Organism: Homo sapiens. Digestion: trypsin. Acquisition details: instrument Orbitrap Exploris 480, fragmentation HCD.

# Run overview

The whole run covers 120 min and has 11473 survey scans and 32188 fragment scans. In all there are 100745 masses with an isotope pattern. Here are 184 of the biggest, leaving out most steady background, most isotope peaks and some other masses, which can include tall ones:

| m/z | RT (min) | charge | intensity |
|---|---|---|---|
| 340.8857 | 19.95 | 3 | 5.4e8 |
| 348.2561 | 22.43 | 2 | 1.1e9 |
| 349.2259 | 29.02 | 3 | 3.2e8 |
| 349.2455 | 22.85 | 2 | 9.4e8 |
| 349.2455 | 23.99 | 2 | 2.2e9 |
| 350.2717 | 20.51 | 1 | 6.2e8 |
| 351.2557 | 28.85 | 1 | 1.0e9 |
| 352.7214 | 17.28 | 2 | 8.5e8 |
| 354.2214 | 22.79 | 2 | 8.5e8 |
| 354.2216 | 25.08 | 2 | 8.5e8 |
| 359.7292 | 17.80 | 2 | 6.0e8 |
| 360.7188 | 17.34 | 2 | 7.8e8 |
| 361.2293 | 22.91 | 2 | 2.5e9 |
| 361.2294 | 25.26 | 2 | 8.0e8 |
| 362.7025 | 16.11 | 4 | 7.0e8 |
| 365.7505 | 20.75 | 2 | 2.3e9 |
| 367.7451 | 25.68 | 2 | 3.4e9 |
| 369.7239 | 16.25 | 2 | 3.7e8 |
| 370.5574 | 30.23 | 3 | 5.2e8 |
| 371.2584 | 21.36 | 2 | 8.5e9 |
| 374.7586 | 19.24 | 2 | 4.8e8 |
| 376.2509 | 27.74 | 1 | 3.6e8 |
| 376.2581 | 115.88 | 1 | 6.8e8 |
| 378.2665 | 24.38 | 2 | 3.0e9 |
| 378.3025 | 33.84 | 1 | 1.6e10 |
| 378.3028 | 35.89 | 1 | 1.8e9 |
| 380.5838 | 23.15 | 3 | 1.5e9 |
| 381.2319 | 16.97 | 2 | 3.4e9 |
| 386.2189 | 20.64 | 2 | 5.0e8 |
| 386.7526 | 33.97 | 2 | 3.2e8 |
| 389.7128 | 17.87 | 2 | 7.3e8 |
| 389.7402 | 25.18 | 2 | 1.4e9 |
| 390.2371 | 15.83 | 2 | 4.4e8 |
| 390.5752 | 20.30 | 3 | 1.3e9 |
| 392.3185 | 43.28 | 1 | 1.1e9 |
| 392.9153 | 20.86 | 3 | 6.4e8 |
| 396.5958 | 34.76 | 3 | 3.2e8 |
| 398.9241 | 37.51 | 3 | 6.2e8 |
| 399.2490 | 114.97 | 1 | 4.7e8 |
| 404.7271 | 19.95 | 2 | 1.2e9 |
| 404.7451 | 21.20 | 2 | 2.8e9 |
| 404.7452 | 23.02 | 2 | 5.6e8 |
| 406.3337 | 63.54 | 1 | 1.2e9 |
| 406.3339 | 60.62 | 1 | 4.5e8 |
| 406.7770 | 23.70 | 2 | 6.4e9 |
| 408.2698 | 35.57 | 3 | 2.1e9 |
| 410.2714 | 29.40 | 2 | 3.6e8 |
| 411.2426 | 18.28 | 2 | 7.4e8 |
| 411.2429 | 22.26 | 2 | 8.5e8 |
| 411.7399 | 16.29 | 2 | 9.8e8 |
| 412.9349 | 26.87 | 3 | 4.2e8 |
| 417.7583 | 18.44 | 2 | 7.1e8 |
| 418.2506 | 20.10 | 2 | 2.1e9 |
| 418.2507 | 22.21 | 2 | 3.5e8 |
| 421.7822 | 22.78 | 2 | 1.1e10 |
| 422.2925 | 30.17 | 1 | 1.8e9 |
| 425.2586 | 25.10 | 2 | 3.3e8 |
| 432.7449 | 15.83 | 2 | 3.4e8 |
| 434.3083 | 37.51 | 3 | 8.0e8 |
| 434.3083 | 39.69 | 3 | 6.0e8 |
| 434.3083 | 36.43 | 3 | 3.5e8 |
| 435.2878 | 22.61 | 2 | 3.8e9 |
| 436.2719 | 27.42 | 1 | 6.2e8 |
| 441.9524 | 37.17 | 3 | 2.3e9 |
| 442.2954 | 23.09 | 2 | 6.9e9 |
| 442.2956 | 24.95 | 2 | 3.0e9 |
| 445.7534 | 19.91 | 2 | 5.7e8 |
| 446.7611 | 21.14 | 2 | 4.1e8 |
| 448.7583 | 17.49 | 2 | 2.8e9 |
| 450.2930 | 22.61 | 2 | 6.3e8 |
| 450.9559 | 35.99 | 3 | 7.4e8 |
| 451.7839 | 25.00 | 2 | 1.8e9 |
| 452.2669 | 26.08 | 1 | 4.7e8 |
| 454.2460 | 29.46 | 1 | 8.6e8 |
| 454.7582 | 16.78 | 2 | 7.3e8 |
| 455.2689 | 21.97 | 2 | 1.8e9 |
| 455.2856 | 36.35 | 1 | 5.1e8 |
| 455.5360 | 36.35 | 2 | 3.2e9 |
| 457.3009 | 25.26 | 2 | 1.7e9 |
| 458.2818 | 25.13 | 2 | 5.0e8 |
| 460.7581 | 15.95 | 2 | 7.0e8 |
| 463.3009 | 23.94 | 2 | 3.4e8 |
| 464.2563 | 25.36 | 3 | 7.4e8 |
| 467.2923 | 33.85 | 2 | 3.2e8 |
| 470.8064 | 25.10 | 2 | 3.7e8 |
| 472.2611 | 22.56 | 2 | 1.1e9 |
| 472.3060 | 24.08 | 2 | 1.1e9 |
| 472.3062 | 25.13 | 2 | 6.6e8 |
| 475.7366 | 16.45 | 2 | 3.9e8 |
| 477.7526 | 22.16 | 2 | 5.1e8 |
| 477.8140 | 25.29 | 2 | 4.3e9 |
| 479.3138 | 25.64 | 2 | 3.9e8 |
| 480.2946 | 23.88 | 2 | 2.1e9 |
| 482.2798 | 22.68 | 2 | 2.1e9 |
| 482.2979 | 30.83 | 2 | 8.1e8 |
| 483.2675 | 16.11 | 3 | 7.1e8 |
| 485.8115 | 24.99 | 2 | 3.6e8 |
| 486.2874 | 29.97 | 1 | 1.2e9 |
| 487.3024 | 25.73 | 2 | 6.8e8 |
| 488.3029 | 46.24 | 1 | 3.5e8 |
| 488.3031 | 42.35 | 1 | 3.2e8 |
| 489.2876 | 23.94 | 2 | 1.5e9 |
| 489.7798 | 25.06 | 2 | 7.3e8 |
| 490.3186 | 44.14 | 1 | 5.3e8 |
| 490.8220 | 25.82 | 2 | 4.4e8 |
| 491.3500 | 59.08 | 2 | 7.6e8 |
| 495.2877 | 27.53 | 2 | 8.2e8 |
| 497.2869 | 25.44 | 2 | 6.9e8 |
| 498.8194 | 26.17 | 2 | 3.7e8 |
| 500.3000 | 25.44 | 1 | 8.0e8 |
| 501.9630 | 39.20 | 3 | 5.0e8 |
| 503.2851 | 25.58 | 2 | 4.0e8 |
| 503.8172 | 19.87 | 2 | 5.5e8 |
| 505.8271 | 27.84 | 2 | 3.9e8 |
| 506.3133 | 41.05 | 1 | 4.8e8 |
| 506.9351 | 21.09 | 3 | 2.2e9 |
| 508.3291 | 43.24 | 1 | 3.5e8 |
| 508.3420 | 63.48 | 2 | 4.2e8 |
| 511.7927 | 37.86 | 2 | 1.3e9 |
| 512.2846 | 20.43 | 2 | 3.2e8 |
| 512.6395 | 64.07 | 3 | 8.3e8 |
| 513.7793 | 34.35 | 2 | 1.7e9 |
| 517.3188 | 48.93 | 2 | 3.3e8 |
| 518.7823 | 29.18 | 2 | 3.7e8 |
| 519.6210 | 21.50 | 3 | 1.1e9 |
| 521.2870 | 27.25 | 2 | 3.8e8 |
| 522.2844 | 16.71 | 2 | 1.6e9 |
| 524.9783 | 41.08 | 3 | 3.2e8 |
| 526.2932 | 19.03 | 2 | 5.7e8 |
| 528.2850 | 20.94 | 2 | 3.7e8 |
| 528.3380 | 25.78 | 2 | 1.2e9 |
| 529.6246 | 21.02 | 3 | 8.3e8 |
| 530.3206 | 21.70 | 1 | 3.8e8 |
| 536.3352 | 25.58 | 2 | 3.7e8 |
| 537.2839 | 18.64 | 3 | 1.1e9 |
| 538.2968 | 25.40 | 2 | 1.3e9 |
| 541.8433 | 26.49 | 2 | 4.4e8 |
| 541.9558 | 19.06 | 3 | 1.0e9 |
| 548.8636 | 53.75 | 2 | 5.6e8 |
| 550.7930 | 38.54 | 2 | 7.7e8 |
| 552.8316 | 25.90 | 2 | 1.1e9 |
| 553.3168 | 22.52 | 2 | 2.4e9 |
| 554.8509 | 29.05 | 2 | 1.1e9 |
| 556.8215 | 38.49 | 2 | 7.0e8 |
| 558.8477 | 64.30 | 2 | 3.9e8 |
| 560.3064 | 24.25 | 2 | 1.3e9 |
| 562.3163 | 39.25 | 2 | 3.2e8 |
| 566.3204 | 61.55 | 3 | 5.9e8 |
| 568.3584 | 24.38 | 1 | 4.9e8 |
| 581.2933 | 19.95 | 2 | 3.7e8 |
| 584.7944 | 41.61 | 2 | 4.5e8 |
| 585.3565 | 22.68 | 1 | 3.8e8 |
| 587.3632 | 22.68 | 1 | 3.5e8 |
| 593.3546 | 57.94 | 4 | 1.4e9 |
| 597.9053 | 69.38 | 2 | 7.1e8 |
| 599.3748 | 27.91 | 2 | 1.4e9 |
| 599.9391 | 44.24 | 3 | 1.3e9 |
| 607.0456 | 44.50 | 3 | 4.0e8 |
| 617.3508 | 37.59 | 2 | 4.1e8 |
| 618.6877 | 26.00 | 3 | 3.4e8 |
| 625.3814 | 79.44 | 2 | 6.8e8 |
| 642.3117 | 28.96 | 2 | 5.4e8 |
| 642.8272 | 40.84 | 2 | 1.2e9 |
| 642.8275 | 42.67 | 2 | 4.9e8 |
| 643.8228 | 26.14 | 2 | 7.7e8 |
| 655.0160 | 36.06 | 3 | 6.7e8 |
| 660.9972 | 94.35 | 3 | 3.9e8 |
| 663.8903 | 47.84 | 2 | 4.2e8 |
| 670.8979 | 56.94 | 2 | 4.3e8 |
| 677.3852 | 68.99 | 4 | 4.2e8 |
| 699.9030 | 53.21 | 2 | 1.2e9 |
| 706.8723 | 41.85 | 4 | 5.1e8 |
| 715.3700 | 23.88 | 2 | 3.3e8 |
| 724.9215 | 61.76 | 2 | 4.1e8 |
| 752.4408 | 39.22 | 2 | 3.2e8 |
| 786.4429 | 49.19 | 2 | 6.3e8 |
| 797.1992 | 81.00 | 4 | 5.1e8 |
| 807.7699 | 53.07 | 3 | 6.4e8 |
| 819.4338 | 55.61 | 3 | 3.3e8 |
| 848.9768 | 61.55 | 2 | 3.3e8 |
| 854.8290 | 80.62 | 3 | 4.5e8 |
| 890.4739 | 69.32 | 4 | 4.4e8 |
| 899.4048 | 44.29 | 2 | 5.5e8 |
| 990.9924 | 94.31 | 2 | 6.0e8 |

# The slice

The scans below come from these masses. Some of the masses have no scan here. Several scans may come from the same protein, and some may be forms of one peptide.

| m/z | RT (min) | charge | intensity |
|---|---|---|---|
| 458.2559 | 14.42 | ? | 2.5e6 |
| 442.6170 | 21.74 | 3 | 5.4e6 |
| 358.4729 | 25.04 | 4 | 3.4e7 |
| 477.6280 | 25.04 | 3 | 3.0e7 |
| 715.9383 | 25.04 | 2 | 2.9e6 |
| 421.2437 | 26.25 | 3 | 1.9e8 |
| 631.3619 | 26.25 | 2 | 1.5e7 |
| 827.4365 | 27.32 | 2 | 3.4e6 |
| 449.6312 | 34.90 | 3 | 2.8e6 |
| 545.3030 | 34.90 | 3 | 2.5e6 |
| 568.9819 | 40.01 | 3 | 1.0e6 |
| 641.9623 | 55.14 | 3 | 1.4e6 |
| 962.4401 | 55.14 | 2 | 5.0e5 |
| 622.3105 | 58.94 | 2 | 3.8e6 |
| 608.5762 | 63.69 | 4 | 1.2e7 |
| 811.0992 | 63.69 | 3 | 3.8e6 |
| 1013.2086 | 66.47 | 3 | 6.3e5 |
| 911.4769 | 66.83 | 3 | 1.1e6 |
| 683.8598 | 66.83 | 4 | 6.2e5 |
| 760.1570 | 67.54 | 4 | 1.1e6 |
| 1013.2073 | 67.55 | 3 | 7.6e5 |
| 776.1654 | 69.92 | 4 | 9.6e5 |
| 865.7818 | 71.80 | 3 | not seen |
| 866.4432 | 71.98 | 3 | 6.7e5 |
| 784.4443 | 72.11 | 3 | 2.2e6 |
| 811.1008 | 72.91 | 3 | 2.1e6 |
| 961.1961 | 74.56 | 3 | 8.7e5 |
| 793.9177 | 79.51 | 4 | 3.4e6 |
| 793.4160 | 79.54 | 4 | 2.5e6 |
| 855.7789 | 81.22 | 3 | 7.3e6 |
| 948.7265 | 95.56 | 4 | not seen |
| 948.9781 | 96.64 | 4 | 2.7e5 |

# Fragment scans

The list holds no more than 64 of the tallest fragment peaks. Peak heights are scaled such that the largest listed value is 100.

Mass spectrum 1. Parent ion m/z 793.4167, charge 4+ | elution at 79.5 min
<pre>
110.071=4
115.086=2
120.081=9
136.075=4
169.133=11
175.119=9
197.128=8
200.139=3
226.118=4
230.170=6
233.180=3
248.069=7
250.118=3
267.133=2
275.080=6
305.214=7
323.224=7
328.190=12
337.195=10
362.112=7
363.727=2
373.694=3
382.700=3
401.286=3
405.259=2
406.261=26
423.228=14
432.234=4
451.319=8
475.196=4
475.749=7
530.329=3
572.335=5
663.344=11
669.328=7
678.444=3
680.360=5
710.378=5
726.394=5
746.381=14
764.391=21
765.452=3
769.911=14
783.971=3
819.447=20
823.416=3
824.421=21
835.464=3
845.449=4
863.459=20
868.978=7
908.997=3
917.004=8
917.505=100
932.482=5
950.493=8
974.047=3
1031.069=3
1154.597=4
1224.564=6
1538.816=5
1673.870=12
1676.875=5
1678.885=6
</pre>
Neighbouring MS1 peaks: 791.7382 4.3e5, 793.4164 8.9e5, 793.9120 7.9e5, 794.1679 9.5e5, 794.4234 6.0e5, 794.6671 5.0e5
Candidates, best first:
* [TMTpro]-TPC[Carbamidomethyl]TVSC[Carbamidomethyl]NIPVVSGK[TMTpro]EC[Carbamidomethyl]E[Methyl]EIIR, probability 0.45
* [TMTpro]-TPC[Carbamidomethyl]TVSC[Carbamidomethyl]NIPVVSGK[TMTpro]E[Methyl]C[Carbamidomethyl]EEIIR, probability 0.40
Same sequence; the site is what is uncertain.
Protein: Fibrinogen beta chain (FGB, P02675)
Explained peaks, assuming the first:
int(PV-CO) 169.133
y1 175.119
int(PV) 197.128
int(SC[Carbamidomethyl]) 248.069
int(C[Carbamidomethyl]N) 275.080
intact tag 305.214
y5-H2O++ 328.190
y5++ 337.195
int(SC[Carbamidomethyl]N) 362.112
y3 401.286
b1 406.261
int(SC[Carbamidomethyl]NI) 475.196
y4 530.329
b3 663.344
y9++ 726.394
b4-H2O 746.381
b4 764.391
y10++ 769.911
y11++ 819.447
a5 835.464
b5-H2O 845.449
b5 863.459
y12++ 868.978
y13-NH3++ 908.997
y13++ 917.505
b6-H2O 932.482
b6 950.493
y14++ 974.047
y15++ 1031.069
y17++ 1154.597
b8 1224.564
y10 1538.816

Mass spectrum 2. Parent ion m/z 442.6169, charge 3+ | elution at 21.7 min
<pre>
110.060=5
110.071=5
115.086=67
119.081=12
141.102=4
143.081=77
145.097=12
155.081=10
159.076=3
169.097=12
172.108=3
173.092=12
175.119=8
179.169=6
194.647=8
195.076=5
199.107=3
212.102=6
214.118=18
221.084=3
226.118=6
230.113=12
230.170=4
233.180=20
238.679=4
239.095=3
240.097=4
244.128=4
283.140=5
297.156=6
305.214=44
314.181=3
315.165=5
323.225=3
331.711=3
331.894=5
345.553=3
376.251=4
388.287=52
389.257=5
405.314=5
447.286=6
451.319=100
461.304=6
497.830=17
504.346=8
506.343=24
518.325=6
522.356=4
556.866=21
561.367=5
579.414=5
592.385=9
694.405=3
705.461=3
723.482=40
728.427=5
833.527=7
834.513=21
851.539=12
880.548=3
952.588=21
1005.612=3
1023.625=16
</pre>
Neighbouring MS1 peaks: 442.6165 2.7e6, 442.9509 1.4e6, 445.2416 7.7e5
Candidates, best first:
* AAATQK[TMTpro]K[TMTpro], probability 0.90
Protein: Fibrinogen beta chain (FGB, P02675)
Explained peaks:
a2 115.086
b2 143.081
int(AT-CO) 145.097
int(AT-H2O) 155.081
int(AT) 173.092
int(TQ-H2O) 212.102
b3 214.118
int(AAT-H2O) 226.118
int(TQ) 230.113
int(AAT) 244.128
b4-H2O 297.156
intact tag 305.214
b4 315.165
y1 451.319
y3-NH3++ 497.830
y3++ 506.343
y4++ 556.866
int(QK[TMTpro]) 561.367
y5++ 592.385

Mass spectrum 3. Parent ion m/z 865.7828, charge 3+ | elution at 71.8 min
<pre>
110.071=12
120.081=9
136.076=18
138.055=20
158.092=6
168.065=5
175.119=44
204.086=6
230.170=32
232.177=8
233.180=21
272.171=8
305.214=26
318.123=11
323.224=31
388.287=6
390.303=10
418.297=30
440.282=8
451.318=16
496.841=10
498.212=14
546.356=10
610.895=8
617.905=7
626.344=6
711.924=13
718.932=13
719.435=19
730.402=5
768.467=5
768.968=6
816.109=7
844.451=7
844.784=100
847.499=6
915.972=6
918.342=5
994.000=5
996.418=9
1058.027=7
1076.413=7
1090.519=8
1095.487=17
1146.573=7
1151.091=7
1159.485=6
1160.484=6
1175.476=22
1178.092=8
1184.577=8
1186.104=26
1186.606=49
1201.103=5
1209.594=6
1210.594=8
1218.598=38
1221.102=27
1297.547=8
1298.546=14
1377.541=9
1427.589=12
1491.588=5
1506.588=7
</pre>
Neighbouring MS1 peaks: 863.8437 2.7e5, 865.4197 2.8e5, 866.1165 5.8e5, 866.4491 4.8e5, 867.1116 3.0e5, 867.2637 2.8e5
Candidates, best first: no peptide assigned

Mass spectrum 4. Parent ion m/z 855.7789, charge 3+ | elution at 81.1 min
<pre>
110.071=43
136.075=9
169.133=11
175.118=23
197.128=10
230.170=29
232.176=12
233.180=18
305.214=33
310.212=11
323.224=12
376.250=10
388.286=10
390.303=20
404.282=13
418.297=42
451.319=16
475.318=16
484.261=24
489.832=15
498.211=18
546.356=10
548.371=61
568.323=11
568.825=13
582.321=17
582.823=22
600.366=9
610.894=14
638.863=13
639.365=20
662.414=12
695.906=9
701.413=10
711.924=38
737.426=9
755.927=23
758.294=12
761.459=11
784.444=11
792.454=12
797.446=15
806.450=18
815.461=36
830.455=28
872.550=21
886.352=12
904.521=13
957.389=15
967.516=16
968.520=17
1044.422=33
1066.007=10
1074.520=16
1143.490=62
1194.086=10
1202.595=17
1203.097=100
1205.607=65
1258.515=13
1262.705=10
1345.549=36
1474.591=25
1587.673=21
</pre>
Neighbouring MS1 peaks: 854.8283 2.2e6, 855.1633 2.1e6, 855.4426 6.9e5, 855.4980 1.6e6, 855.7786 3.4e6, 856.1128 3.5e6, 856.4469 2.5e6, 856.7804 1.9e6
Candidates, best first:
* [TMTpro]-IQK[TMTpro]LESDVSAQMEYC[Carbamidomethyl]R, probability 0.99
Protein: Fibrinogen beta chain (FGB, P02675)
Explained peaks:
imm. Y 136.075
y1 175.118
intact tag 305.214
a1 390.303
b1 418.297
b3++ 489.832
y3 498.211
b2 546.356
b5++ 610.894
b7++ 711.924
y5 758.294
b8++ 761.459
y6 886.352
b11++ 904.521
y7 957.389
y8 1044.422
y15-NH3++ 1066.007
y15++ 1074.520
y9 1143.490
y10 1258.515
y11 1345.549
y12 1474.591
y13 1587.673

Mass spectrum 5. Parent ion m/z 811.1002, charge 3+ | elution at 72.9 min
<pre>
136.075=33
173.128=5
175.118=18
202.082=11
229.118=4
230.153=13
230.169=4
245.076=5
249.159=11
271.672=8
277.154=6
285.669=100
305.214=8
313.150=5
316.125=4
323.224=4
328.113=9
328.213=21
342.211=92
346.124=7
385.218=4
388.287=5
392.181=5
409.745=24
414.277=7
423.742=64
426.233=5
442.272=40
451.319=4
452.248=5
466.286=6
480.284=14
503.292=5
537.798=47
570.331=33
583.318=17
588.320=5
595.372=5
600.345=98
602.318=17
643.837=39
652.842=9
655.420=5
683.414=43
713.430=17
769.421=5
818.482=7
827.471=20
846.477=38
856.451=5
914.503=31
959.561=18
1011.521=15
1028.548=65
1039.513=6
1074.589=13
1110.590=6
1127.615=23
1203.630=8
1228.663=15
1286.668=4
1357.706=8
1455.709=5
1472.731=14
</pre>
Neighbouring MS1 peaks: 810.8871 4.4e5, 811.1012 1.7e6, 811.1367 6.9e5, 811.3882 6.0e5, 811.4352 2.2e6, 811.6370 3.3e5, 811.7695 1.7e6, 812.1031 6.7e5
Candidates, best first:
* [TMTpro]-HQLYIDETVNSNIPTNLR, probability 0.99
Protein: Fibrinogen beta chain (FGB, P02675)
Explained peaks:
imm. Y 136.075
y1 175.118
int(NS) 202.082
int(ID) 229.118
int(DE) 245.076
b2-NH3++ 277.154
b2++ 285.669
intact tag 305.214
int(PTN) 313.150
int(NSN) 316.125
int(DET-H2O) 328.113
b3++ 342.211
int(DET) 346.124
y3-NH3 385.218
int(YID) 392.181
a1 414.277
b4++ 423.742
int(NIPT) 426.233
b1 442.272
b5++ 480.284
y4 503.292
b6++ 537.798
b2 570.331
y5-NH3 583.318
y5 600.345
b7++ 602.318
b8-H2O++ 643.837
b8++ 652.842
a3 655.420
b3 683.414
y6 713.430
a4 818.482
y7 827.471
b4 846.477
y8 914.503
b5 959.561
y9-NH3 1011.521
y9 1028.548
b6 1074.589
y10-NH3 1110.590
y10 1127.615
b7 1203.630
y11 1228.663
b8-H2O 1286.668
y12 1357.706
y13-NH3 1455.709
y13 1472.731

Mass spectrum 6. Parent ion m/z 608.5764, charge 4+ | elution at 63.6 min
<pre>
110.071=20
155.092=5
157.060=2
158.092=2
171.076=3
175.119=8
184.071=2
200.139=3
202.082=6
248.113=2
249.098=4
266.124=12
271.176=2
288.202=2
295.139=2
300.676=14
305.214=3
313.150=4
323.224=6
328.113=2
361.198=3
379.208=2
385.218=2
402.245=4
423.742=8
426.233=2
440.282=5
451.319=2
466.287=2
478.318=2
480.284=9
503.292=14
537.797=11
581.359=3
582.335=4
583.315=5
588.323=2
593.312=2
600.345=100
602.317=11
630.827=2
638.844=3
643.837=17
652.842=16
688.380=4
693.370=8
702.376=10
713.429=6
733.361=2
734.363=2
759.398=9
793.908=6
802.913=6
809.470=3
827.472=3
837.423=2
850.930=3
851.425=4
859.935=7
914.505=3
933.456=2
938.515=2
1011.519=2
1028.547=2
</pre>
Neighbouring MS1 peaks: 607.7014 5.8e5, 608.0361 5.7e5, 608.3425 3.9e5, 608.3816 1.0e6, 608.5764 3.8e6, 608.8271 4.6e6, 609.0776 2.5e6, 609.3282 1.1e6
The same neutral mass as scan 5, in a different charge state, but 9 min earlier. The peaks in common include that scan's b8++, y1, y4, y5, y6, y7, y8 and y9.
Candidates, best first:
* [TMTpro]-HQLYIDETVNSNIPTNLR, probability 0.99
Protein: Fibrinogen beta chain (FGB, P02675)
Explained peaks:
imm. H 110.071
y1-NH3 158.092
y1 175.119
int(NS-H2O) 184.071
int(NS) 202.082
y2-NH3 271.176
y2 288.202
int(PTN-H2O) 295.139
y5++ 300.676
intact tag 305.214
int(PTN) 313.150
y3-NH3 385.218
y3 402.245
b4++ 423.742
int(NIPT) 426.233
b5++ 480.284
y4 503.292
b6++ 537.797
y5-H2O 582.335
y5-NH3 583.315
b7-H2O++ 593.312
y5 600.345
b7++ 602.317
b8-H2O++ 643.837
b8++ 652.842
b9-H2O++ 693.370
b9++ 702.376
y6 713.429
b10++ 759.398
b11-H2O++ 793.908
b11++ 802.913
y7 827.472
b12-H2O++ 850.930
b12-NH3++ 851.425
b12++ 859.935
y8 914.505
y9-NH3 1011.519
y9 1028.547

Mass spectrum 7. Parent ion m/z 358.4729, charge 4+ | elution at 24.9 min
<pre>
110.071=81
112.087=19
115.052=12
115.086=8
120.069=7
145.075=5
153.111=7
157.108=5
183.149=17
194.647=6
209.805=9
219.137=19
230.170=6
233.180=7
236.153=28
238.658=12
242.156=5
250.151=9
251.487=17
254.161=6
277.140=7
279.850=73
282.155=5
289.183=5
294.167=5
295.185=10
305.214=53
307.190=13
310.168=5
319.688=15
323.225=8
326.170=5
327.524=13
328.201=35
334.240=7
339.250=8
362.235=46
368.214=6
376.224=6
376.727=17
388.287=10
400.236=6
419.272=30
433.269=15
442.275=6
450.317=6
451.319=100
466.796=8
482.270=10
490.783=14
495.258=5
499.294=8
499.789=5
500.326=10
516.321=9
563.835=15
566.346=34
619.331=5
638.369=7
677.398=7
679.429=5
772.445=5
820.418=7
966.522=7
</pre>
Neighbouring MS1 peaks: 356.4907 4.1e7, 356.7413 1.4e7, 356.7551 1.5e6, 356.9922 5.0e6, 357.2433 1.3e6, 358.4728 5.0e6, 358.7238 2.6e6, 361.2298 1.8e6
Candidates, best first:
* [TMTpro]-GHRPLDK[TMTpro], probability 0.99
Protein: Fibrinogen beta chain (FGB, P02675)
Explained peaks:
imm. H 110.071
imm. R-NH3 112.087
b3+++ 219.137
b2++ 250.151
b4+++ 251.487
int(RP) 254.161
b5+++ 289.183
int(HR) 294.167
intact tag 305.214
b3-NH3++ 319.688
int(PLD) 326.170
b6+++ 327.524
b3++ 328.201
a1 334.240
b1 362.235
b4-NH3++ 368.214
b4++ 376.727
b5++ 433.269
y1 451.319
y5++ 466.796
b6-NH3++ 482.270
b6++ 490.783
b2 499.294
y2 566.346
b3-NH3 638.369
y3 679.429

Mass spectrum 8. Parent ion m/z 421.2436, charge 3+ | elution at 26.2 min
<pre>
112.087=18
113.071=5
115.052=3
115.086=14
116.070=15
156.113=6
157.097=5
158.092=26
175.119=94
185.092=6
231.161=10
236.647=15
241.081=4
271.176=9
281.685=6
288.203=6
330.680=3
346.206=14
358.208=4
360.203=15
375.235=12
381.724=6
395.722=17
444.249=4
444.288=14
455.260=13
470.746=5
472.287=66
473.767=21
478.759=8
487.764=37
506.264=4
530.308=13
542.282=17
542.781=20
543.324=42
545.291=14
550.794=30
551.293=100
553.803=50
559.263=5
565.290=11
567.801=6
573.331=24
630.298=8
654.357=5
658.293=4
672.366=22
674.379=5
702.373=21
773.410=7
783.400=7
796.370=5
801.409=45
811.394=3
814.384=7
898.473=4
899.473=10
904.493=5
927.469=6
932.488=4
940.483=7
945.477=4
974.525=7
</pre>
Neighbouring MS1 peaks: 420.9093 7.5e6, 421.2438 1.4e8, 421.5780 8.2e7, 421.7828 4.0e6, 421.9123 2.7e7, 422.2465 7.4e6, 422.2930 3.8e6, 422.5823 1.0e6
Candidates, best first:
* [TMTpro]-REEAPSLR, probability 0.99
Protein: Fibrinogen beta chain (FGB, P02675)
Explained peaks:
imm. R-NH3 112.087
int(PS-CO) 157.097
y1-NH3 158.092
y1 175.119
int(PS) 185.092
b1++ 231.161
y4++ 236.647
y2-NH3 271.176
y2 288.203
y3-NH3 358.208
b3++ 360.203
y3 375.235
b4++ 395.722
b5++ 444.249
y4-NH3 455.260
y4 472.287
b6-H2O++ 478.759
b6++ 487.764
y5 543.324
b2-NH3 573.331
y6-H2O 654.357
y6 672.366
b3-NH3 702.373
b4-NH3 773.410
y7-H2O 783.400
y7 801.409
b6 974.525

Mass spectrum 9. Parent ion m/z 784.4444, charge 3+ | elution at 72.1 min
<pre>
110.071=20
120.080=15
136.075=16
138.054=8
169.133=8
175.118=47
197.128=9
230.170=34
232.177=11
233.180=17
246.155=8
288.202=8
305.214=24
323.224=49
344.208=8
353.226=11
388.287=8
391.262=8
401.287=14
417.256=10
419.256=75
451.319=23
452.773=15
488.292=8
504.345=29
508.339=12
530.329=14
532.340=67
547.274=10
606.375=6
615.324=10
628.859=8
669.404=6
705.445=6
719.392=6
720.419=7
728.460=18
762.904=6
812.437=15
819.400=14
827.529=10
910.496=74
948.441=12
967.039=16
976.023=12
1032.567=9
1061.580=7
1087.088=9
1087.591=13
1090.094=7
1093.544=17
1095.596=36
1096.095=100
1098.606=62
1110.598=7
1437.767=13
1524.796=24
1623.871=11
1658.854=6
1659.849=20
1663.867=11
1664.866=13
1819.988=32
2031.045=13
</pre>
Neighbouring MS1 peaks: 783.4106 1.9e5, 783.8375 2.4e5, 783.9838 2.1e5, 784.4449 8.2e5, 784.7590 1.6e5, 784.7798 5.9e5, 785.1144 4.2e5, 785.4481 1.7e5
Candidates, best first:
* [TMTpro]-NIPVVSGK[TMTpro]EC[Carbamidomethyl]EEIIR, probability 0.99
Protein: Fibrinogen beta chain (FGB, P02675)
Explained peaks:
int(PV-CO) 169.133
y1 175.118
int(PV) 197.128
y2 288.202
intact tag 305.214
a1 391.262
y3 401.287
b1 419.256
a2 504.345
y4 530.329
b2 532.340
y9++ 719.392
b4 728.460
y10++ 762.904
y11++ 812.437
y6 819.400
b5 827.529
y13++ 910.496
y7 948.441
y14++ 967.039
b12++ 976.023
b13++ 1032.567
y9 1437.767
y10 1524.796
y11 1623.871
y13 1819.988

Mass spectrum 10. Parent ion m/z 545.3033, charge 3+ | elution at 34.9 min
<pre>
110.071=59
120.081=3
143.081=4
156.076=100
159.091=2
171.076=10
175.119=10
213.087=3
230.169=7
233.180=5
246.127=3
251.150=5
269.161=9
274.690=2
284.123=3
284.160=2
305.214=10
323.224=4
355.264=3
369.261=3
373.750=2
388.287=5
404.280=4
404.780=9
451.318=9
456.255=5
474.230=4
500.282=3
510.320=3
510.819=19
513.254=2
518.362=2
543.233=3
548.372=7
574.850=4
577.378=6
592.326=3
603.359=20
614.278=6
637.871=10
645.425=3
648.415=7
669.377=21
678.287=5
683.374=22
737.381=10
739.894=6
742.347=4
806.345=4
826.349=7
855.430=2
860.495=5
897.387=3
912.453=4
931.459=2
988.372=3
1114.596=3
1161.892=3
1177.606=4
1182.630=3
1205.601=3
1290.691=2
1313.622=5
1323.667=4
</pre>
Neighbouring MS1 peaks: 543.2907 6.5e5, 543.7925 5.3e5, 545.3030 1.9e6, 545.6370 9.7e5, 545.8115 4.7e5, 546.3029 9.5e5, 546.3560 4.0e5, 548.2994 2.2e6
Candidates, best first:
* [TMTpro]-K[TMTpro]APDAGGC[Carbamidomethyl]LH, probability 0.99
Protein: Fibrinogen beta chain (FGB, P02675)
Explained peaks:
imm. H 110.071
y1 156.076
int(PD) 213.087
y2-H2O 251.150
y2 269.161
int(APD) 284.123
intact tag 305.214
b1++ 369.261
b2++ 404.780
b4++ 510.819
y5 543.233
b6++ 574.850
b7++ 603.359
b8++ 683.374
y8 826.349
y9 897.387

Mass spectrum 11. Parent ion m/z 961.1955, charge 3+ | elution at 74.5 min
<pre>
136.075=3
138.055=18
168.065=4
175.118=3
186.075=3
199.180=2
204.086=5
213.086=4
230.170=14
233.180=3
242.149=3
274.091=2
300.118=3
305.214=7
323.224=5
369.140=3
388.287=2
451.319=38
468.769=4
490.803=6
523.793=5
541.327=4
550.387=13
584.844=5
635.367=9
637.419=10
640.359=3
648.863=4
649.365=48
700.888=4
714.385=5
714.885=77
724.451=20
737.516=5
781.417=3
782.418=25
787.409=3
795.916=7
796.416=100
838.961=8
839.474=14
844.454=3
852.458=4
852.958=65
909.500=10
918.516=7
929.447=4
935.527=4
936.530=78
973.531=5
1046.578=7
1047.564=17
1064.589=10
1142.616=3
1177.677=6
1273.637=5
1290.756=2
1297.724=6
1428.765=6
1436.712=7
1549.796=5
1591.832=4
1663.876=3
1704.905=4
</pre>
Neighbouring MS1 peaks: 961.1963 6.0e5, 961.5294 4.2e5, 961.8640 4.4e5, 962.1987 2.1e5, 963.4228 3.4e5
Candidates, best first:
* [TMTpro]-K[TMTpro]GGETSEMYLIQPDSSVK[TMTpro], probability 0.99
Protein: Fibrinogen beta chain (FGB, P02675)
Explained peaks:
imm. Y 136.075
int(PD) 213.086
int(IQ) 242.149
int(PDS) 300.118
intact tag 305.214
y1 451.319
y6++ 468.769
b4++ 490.803
y7-H2O++ 523.793
b5++ 541.327
y2 550.387
b6++ 584.844
y3 637.419
b7-H2O++ 640.359
b7++ 649.365
b8++ 714.885
y4 724.451
b1 737.516
b9-H2O++ 787.409
b9++ 796.416
y5 839.474
b10++ 852.958
b11++ 909.500
y6-H2O 918.516
y6 936.530
b12++ 973.531
y7-H2O 1046.578
y7-NH3 1047.564
y7 1064.589
y8 1177.677
y9 1290.756
b7 1297.724
b8 1428.765
b9 1591.832
b10 1704.905

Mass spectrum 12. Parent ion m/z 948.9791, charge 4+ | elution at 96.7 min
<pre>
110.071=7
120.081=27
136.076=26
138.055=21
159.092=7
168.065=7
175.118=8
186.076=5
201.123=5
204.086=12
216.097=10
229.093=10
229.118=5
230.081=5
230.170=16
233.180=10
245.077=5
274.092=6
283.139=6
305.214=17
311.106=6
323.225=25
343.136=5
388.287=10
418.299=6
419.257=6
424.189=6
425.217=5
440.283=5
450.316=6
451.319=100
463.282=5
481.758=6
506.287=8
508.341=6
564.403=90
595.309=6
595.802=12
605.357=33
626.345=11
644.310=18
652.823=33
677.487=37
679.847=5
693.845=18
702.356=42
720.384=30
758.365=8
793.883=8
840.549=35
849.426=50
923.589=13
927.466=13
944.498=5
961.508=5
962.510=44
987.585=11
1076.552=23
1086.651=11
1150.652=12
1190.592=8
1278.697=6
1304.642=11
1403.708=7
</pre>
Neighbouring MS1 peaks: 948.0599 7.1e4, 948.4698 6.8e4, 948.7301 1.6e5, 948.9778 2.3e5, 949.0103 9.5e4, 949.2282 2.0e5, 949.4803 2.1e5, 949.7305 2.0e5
Candidates, best first:
* [TMTpro]-NSVDELNNNVEAVSQTSSSSFQYM[Oxidation]YLLK[TMTpro] as its M+1 isotope, probability 0.99
Protein: Fibrinogen beta chain (FGB, P02675)
Explained peaks:
imm. F 120.081
imm. Y 136.076
int(VE-CO) 201.123
int(SQ) 216.097
int(NN) 229.093
int(VE) 229.118
int(DE) 245.077
intact tag 305.214
int(YM[Oxidation]) 311.106
int(NNN) 343.136
b1 419.257
int(M[Oxidation]YL) 424.189
y1 451.319
b2 506.287
y2 564.403
b3 605.357
y3 677.487
b4 720.384
y4 840.549
b5 849.426
y5-CH4SO 923.589
b6-H2O 944.498
b6 962.510
y5 987.585
b7 1076.552
y6-CH4SO 1086.651
y6 1150.652
b8 1190.592
y7 1278.697
b9 1304.642
b10 1403.708

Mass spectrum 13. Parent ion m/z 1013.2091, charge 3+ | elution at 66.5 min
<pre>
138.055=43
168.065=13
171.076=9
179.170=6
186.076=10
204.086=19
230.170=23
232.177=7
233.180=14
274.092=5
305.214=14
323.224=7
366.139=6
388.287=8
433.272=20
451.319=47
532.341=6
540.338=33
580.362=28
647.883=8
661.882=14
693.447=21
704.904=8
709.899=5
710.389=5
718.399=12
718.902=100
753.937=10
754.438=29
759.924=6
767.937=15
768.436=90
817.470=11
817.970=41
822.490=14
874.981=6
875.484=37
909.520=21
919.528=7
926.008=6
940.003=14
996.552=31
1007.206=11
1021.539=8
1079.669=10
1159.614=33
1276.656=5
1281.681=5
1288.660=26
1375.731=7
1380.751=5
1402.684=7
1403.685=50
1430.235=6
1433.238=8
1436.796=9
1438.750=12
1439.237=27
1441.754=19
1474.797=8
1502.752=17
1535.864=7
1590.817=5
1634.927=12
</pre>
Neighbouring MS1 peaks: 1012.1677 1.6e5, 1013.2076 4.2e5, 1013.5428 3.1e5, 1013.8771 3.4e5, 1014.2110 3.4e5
Candidates, best first:
* [TMTpro]-QVK[TMTpro]DNENVVN[Deamidated]EYSSELEK[TMTpro], probability 0.99
Protein: Fibrinogen beta chain (FGB, P02675)
Explained peaks:
intact tag 305.214
b1 433.272
y1 451.319
b2 532.341
b4++ 540.338
y2 580.362
b6++ 661.882
y3 693.447
b7-H2O++ 709.899
b7-NH3++ 710.389
b7++ 718.902
b8-NH3++ 759.924
b8++ 768.436
b9++ 817.970
y4 822.490
b10++ 875.484
y5 909.520
b11++ 940.003
y6 996.552
precursor-H2O+++ 1007.206
b12++ 1021.539
b4 1079.669
y7 1159.614
y8 1288.660
y9 1403.685
b7 1436.796
y10 1502.752
b8 1535.864
b9 1634.927

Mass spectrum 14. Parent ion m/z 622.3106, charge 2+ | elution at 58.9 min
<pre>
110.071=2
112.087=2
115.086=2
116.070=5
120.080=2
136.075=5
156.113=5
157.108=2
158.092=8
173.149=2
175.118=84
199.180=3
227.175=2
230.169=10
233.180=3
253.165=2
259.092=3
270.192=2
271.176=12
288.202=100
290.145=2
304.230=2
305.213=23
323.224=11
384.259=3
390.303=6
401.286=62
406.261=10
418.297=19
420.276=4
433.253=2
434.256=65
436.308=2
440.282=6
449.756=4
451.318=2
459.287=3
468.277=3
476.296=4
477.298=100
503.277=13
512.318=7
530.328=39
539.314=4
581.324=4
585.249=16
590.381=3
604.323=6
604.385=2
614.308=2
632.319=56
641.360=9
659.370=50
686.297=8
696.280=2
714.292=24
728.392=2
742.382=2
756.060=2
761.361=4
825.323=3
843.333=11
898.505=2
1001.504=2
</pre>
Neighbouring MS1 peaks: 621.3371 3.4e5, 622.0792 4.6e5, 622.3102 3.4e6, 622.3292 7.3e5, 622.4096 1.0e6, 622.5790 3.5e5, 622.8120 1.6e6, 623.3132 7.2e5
Relative to scan 9, this peptide measures about 1107.70 Da lighter. Recurring here: scan 9's y1, y2, y3 and y4.
Candidates, best first:
* [TMTpro]-EC[Trioxidation]EEIIR, probability 0.90
Protein: Fibrinogen beta chain (FGB, P02675)
Explained peaks:
imm. R-NH3 112.087
y1-H2O 157.108
y1-NH3 158.092
y1 175.118
int(II-CO) 199.180
int(II) 227.175
int(EE) 259.092
y2-H2O 270.192
y2-NH3 271.176
y2 288.202
intact tag 305.213
y3-NH3 384.259
y3 401.286
a1 406.261
b1 434.256
y4-H2O 512.318
y4 530.328
b2 585.249
y5-H2O 641.360
y5 659.370
a3 686.297
b3-H2O 696.280
b3 714.292
b4-H2O 825.323
b4 843.333

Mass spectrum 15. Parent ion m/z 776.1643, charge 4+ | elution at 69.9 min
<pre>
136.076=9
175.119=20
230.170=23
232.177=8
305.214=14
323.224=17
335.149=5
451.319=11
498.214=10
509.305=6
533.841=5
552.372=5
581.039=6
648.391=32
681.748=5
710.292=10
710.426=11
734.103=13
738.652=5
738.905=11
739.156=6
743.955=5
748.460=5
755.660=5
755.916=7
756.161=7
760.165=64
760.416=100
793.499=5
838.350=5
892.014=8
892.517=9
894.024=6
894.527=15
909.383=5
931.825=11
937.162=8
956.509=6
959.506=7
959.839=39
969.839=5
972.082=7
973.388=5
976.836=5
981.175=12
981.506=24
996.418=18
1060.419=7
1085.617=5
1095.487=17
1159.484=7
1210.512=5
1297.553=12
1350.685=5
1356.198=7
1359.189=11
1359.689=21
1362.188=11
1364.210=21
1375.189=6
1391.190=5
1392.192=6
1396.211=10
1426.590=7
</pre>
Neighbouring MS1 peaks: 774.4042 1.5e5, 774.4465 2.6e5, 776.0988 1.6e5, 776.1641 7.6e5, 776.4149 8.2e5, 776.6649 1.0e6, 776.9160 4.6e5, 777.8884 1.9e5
Candidates, best first:
* [TMTpro]-SK[TMTpro]IQ[Deamidated]K[TMTpro]LESDVSAQM[Oxidation]EYC[Carbamidomethyl]R, probability 0.95
Protein: Fibrinogen beta chain (FGB, P02675)
Explained peaks:
imm. Y 136.076
y1 175.119
intact tag 305.214
y2 335.149
y3 498.214
b4++ 533.841
b7+++ 581.039
b9+++ 648.391
y5-CH4SO 710.292
b11+++ 710.426
b12+++ 734.103
precursor-CH4SO++++ 760.165
precursor-CH4SO++++ isotope 760.416
y6-CH4SO 838.350
y7-CH4SO 909.383
b9++ 972.082
y7 973.388
y8-CH4SO 996.418
y8 1060.419
y9-CH4SO 1095.487
y9 1159.484
y10-CH4SO 1210.512
y11-CH4SO 1297.553
y12-CH4SO 1426.590

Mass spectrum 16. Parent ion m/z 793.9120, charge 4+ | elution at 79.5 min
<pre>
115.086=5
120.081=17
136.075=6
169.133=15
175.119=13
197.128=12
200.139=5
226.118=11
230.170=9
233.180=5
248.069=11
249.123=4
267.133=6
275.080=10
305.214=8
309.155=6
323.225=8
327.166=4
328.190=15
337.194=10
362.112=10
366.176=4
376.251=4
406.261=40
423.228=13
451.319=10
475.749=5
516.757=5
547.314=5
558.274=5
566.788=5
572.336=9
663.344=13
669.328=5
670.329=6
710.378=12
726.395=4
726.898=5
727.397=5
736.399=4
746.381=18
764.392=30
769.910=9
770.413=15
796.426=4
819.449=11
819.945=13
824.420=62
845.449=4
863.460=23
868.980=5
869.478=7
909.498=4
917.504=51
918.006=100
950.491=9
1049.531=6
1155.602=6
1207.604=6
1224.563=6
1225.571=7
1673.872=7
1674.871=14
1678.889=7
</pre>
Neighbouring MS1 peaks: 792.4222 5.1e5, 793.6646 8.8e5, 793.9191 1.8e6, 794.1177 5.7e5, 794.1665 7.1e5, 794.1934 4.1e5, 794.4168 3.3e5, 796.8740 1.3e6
Candidates, best first:
* [TMTpro]-TPC[Carbamidomethyl]TVSC[Carbamidomethyl]NIP[Oxidation]VVSGK[TMTpro]EC[Carbamidomethyl]EEIIR, probability 0.30
Protein: Fibrinogen beta chain (FGB, P02675), if the peptide is right
Explained peaks:
y1 175.119
intact tag 305.214
int(SC[Carbamidomethyl]N) 362.112
b1 406.261
b3 663.344
y9-H2O++ 710.378
a4 736.399
b4-H2O 746.381
b4 764.392
b5-H2O 845.449
b5 863.460
y13-H2O++ 909.498
b6 950.491
b8 1224.563
b8 isotope 1225.571

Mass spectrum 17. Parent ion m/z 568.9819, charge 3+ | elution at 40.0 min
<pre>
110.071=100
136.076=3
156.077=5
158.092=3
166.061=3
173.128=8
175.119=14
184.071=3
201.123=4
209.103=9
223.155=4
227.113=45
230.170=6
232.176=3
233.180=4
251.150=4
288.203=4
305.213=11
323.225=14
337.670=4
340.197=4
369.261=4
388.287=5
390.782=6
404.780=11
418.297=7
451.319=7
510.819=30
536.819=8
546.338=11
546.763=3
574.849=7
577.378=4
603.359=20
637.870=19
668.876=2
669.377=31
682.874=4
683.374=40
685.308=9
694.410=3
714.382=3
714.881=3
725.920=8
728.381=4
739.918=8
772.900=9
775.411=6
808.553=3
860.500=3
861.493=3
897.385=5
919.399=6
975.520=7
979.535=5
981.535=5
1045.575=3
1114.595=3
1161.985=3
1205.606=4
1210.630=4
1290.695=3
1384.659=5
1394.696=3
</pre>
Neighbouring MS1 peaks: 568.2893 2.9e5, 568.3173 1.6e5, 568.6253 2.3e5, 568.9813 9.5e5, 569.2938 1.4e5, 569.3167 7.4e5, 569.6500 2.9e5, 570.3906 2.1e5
Against scan 10, the neutral mass is about 71.04 Da heavier. Recurring here: that scan's b1++, b2++, b4++, b6++, b7++ and b8++. Moved by the same mass: scan 10's y1 to 227.113 (y2 here), y2 to 340.197 (y3 here), y8 to 897.385 (y9 here).
Candidates, best first:
* [TMTpro]-K[TMTpro]APDAGGC[Carbamidomethyl]LHA, probability 0.99
Protein: Fibrinogen beta chain (FGB, P02675)
Explained peaks:
imm. H 110.071
y2-H2O 209.103
int(LH-CO) 223.155
y2 227.113
int(LH) 251.150
intact tag 305.213
y3 340.197
b1++ 369.261
b2++ 404.780
b4++ 510.819
b5++ 546.338
b6++ 574.849
b7++ 603.359
b8++ 683.374
y7 685.308
b9++ 739.918
b2 808.553
y9 897.385

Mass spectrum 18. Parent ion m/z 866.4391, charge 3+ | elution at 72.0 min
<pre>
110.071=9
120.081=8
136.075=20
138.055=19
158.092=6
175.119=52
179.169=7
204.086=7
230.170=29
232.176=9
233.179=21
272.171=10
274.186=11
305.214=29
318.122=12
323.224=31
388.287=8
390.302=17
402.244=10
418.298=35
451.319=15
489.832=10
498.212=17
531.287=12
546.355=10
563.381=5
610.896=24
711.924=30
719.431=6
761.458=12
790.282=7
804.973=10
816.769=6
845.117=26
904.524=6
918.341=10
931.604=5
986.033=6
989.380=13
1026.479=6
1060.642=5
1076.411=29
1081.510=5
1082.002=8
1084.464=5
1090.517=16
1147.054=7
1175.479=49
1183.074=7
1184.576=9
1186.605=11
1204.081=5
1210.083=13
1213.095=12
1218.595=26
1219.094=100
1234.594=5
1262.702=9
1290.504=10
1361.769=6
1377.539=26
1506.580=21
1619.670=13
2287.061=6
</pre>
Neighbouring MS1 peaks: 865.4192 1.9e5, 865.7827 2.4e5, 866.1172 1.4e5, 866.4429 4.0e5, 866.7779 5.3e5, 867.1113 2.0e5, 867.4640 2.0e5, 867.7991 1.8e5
Against scan 4, the neutral mass is about 31.98 Da heavier. Recurring here: scan 4's b2, b3++, b5++, b7++, b8++, b11++, y1 and y3. Shifted by that mass: that scan's y5 to 790.282, y6 to 918.341, y7 to 989.380, y8 to 1076.411, y9 to 1175.479.
Candidates, best first:
* [TMTpro]-IQK[TMTpro]LESDVSAQM[Dioxidation]EYC[Carbamidomethyl]R, probability 0.90
Protein: Fibrinogen beta chain (FGB, P02675)
Explained peaks:
imm. Y 136.075
y1-NH3 158.092
y1 175.119
intact tag 305.214
y2-NH3 318.122
a1 390.302
b1 418.298
b3++ 489.832
y3 498.212
b2 546.355
b5++ 610.896
b7++ 711.924
b8++ 761.458
y5 790.282
b9++ 804.973
b11++ 904.524
y6 918.341
b12++ 986.033
y7 989.380
y14++ 1026.479
y8 1076.411
y15-H2O++ 1081.510
y15-NH3++ 1082.002
y15++ 1090.517
y9 1175.479
y10 1290.504
y11 1377.539
y12 1506.580
y13 1619.670

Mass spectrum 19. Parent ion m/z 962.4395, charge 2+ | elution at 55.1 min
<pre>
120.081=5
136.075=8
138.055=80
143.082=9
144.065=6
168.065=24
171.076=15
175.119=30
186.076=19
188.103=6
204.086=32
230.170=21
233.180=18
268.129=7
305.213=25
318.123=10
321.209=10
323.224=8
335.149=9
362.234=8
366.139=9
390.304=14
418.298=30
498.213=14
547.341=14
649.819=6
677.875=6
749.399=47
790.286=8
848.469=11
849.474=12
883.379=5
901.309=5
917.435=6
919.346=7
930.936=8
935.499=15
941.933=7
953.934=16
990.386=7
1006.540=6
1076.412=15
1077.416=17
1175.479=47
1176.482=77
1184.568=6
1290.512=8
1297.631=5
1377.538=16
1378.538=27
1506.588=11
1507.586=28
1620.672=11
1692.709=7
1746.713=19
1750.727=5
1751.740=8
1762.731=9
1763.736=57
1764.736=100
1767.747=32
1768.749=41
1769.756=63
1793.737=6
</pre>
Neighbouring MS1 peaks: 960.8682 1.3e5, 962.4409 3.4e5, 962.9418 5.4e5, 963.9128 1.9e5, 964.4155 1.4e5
Against scan 18, the neutral mass is about 673.43 Da lighter. Shared peaks include that scan's y1, y3, y5, y8, y9, y10, y11 and y12.
Candidates, best first:
* [TMTpro]-LESDVSAQM[Dioxidation]EYC[Carbamidomethyl]R, probability 0.90
Protein: Fibrinogen beta chain (FGB, P02675)
Explained peaks:
imm. Y 136.075
y1 175.119
intact tag 305.213
y2-NH3 318.123
y2 335.149
a1 390.304
b1 418.298
y3 498.213
b2 547.341
b4 749.399
y5 790.286
b5 848.469
b5 isotope 849.474
y6-NH3 901.309
b6 935.499
precursor-NH3++ 953.934
b7 1006.540
y8 1076.412
y8 isotope 1077.416
y9 1175.479
y10 1290.512
b9 1297.631
y11 1377.538
y11 isotope 1378.538
y12 1506.588

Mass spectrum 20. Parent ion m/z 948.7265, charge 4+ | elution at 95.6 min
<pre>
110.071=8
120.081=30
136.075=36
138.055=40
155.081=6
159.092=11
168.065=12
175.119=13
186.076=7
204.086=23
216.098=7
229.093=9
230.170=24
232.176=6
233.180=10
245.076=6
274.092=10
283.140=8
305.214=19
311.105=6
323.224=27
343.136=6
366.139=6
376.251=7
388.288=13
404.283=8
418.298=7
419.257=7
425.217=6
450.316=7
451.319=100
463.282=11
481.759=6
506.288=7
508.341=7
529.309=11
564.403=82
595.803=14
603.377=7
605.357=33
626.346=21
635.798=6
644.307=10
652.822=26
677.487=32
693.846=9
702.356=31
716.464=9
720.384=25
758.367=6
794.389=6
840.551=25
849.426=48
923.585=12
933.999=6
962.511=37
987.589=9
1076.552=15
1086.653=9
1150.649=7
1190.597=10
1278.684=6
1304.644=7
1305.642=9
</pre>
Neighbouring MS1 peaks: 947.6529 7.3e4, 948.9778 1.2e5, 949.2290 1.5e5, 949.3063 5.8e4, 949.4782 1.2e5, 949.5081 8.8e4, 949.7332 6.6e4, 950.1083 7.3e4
Candidates, best first:
* [TMTpro]-NSVDELNNNVEAVSQTSSSSFQYM[Oxidation]YLLK[TMTpro], probability 0.99
Protein: Fibrinogen beta chain (FGB, P02675)
Explained peaks:
imm. F 120.081
imm. Y 136.075
int(SQ) 216.098
int(NN) 229.093
int(DE) 245.076
intact tag 305.214
int(YM[Oxidation]) 311.105
int(NNN) 343.136
b1 419.257
y1 451.319
b2 506.288
y2 564.403
b3 605.357
y3 677.487
b4 720.384
y4 840.551
b5 849.426
y5-CH4SO 923.585
b6 962.511
y5 987.589
b7 1076.552
y6-CH4SO 1086.653
y6 1150.649
b8 1190.597
b9 1304.644
b9 isotope 1305.642

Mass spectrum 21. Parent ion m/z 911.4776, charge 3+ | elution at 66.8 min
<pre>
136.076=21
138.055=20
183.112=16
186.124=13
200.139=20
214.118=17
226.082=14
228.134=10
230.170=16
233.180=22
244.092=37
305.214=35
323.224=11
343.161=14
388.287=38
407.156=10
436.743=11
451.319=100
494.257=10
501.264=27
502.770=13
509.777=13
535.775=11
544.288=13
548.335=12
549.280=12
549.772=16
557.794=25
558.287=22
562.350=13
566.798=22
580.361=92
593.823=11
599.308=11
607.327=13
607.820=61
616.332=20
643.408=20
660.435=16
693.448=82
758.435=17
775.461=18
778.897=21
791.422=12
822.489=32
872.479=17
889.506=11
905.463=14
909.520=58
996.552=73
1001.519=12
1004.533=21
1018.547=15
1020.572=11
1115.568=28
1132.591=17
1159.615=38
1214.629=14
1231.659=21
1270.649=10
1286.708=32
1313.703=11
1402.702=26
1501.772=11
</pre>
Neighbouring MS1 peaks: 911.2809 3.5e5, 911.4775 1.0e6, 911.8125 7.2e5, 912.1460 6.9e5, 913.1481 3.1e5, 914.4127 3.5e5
Compared with scan 13, the neutral mass is about 305.19 Da lighter. Shared peaks include that scan's y1, y2, y3, y4, y5, y6 and y7.
Candidates, best first:
* QVK[TMTpro]DNENVVNEYSSELEK[TMTpro], probability 0.99
Protein: Fibrinogen beta chain (FGB, P02675)
Explained peaks:
imm. Y 136.076
int(NV-CO) 186.124
a2 200.139
int(NV) 214.118
int(NE-H2O) 226.082
b2 228.134
int(NE) 244.092
intact tag 305.214
int(ENV) 343.161
int(NEY) 407.156
b5-NH3++ 436.743
y1 451.319
b6-NH3++ 501.264
b6++ 509.777
int(K[TMTpro]D) 548.335
b7-H2O++ 557.794
b7-NH3++ 558.287
y2-H2O 562.350
b7++ 566.798
y2 580.361
b8-H2O++ 607.327
b8-NH3++ 607.820
b8++ 616.332
b3-NH3 643.408
b3 660.435
y3 693.448
b4-NH3 758.435
b4 775.461
b11-NH3++ 778.897
int(K[TMTpro]DNE) 791.422
y4 822.489
b5-NH3 872.479
b5 889.506
y5 909.520
y6 996.552
b6-NH3 1001.519
b6 1018.547
b7-NH3 1115.568
b7 1132.591
y7 1159.615
b8-NH3 1214.629
b8 1231.659
y8-H2O 1270.649
b9-NH3 1313.703
y9 1402.702
y10 1501.772

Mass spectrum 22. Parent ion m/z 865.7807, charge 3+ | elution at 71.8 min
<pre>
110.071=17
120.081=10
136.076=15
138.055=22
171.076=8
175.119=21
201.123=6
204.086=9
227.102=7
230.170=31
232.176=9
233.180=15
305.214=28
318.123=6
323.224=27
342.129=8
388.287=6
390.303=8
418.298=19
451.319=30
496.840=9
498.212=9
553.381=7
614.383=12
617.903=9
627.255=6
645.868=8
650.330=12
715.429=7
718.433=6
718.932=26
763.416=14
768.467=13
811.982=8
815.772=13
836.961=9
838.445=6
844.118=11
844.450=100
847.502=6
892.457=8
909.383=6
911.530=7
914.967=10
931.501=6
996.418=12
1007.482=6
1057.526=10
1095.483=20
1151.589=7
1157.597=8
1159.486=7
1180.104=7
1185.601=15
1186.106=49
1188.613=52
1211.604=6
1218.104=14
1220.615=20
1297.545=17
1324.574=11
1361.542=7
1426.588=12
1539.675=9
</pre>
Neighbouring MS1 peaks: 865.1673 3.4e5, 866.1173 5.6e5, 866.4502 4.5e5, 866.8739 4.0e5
Candidates, best first: unknown

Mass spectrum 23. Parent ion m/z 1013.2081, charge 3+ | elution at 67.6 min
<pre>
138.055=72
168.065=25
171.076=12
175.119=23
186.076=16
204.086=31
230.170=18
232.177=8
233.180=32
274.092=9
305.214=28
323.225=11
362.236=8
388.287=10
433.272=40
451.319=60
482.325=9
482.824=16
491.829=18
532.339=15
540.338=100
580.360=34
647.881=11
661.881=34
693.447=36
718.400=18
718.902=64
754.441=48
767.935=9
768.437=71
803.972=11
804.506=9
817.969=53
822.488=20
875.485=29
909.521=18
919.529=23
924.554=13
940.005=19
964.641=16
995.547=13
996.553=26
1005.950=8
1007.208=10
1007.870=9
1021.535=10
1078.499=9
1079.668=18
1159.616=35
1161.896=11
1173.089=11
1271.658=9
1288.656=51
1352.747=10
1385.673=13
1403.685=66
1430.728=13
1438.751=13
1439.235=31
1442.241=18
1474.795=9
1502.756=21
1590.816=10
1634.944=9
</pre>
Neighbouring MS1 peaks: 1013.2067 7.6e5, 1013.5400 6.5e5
Same precursor as scan 13. The peaks in common include that scan's y3, y4, y5, y6, y7, y8, y9 and y10.
Candidates, best first:
* [TMTpro]-QVK[TMTpro]DNENVVN[Deamidated]EYSSELEK[TMTpro], probability 0.99
Protein: Fibrinogen beta chain (FGB, P02675)
Explained peaks:
intact tag 305.214
b1 433.272
y1 451.319
b3++ 482.824
b2 532.339
b4++ 540.338
y2 580.360
b6++ 661.881
y3 693.447
b7++ 718.902
b8++ 768.437
b9++ 817.969
y4 822.488
b10++ 875.485
y5 909.521
b11++ 940.005
b3 964.641
y6 996.553
precursor-H2O+++ 1007.208
b12++ 1021.535
b4 1079.668
y7 1159.616
b15++ 1173.089
y8 1288.656
y9-H2O 1385.673
y9 1403.685
y10 1502.756
b9 1634.944

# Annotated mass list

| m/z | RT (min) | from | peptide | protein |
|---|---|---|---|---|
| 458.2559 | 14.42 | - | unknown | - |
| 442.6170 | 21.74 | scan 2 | AAATQK[TMTpro]K[TMTpro] | FGB |
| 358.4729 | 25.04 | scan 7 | [TMTpro]-GHRPLDK[TMTpro] | FGB |
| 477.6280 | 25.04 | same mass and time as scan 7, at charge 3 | [TMTpro]-GHRPLDK[TMTpro] | FGB |
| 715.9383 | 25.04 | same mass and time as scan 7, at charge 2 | [TMTpro]-GHRPLDK[TMTpro] | FGB |
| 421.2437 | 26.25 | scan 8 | [TMTpro]-REEAPSLR | FGB |
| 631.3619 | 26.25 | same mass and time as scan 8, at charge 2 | [TMTpro]-REEAPSLR | FGB |
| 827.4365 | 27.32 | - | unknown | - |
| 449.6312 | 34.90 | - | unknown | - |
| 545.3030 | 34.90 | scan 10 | [TMTpro]-K[TMTpro]APDAGGC[Carbamidomethyl]LH | FGB |
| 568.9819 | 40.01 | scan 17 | [TMTpro]-K[TMTpro]APDAGGC[Carbamidomethyl]LHA | FGB |
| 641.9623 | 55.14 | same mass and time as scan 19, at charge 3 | [TMTpro]-LESDVSAQM[Dioxidation]EYC[Carbamidomethyl]R | FGB |
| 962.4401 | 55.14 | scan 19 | [TMTpro]-LESDVSAQM[Dioxidation]EYC[Carbamidomethyl]R | FGB |
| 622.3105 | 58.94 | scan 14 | [TMTpro]-EC[Trioxidation]EEIIR | FGB |
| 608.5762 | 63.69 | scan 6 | [TMTpro]-HQLYIDETVNSNIPTNLR | FGB |
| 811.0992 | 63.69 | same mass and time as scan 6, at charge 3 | [TMTpro]-HQLYIDETVNSNIPTNLR | FGB |
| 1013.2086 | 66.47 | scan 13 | [TMTpro]-QVK[TMTpro]DNENVVN[Deamidated]EYSSELEK[TMTpro] | FGB |
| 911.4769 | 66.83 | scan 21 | QVK[TMTpro]DNENVVNEYSSELEK[TMTpro] | FGB |
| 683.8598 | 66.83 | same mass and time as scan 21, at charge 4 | QVK[TMTpro]DNENVVNEYSSELEK[TMTpro] | FGB |
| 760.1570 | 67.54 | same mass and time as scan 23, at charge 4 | [TMTpro]-QVK[TMTpro]DNENVVN[Deamidated]EYSSELEK[TMTpro] | FGB |
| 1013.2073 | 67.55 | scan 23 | [TMTpro]-QVK[TMTpro]DNENVVN[Deamidated]EYSSELEK[TMTpro] | FGB |
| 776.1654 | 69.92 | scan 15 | [TMTpro]-SK[TMTpro]IQ[Deamidated]K[TMTpro]LESDVSAQM[Oxidation]EYC[Carbamidomethyl]R | FGB |
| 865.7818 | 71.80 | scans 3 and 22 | unknown | - |
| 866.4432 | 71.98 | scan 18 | [TMTpro]-IQK[TMTpro]LESDVSAQM[Dioxidation]EYC[Carbamidomethyl]R | FGB |
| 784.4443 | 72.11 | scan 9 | [TMTpro]-NIPVVSGK[TMTpro]EC[Carbamidomethyl]EEIIR | FGB |
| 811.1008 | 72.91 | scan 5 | [TMTpro]-HQLYIDETVNSNIPTNLR | FGB |
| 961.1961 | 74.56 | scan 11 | [TMTpro]-K[TMTpro]GGETSEMYLIQPDSSVK[TMTpro] | FGB |
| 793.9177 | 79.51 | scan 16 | [TMTpro]-TPC[Carbamidomethyl]TVSC[Carbamidomethyl]NIP[Oxidation]VVSGK[TMTpro]EC[Carbamidomethyl]EEIIR (only a guess) | FGB, if the peptide is right |
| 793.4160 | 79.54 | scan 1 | [TMTpro]-TPC[Carbamidomethyl]TVSC[Carbamidomethyl]NIPVVSGK[TMTpro]EC[Carbamidomethyl]E[Methyl]EIIR (site uncertain) | FGB |
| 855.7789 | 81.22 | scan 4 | [TMTpro]-IQK[TMTpro]LESDVSAQMEYC[Carbamidomethyl]R | FGB |
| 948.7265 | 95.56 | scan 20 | [TMTpro]-NSVDELNNNVEAVSQTSSSSFQYM[Oxidation]YLLK[TMTpro] | FGB |
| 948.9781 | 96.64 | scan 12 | [TMTpro]-NSVDELNNNVEAVSQTSSSSFQYM[Oxidation]YLLK[TMTpro] as its M+1 isotope | FGB |

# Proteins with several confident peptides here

- Scans 1, 2, 4, 5, 6, 7, 8, 9, 10, 11, 12, 13, 14, 15, 17, 18, 19, 20, 21 and 23: 15 peptides of Fibrinogen beta chain (FGB, P02675). These scans cover residues 45-51, 53-60, 78-84, 88-98, 125-152, 161-196 and 207-264 of its 491 residues. Scan 16 may belong here too.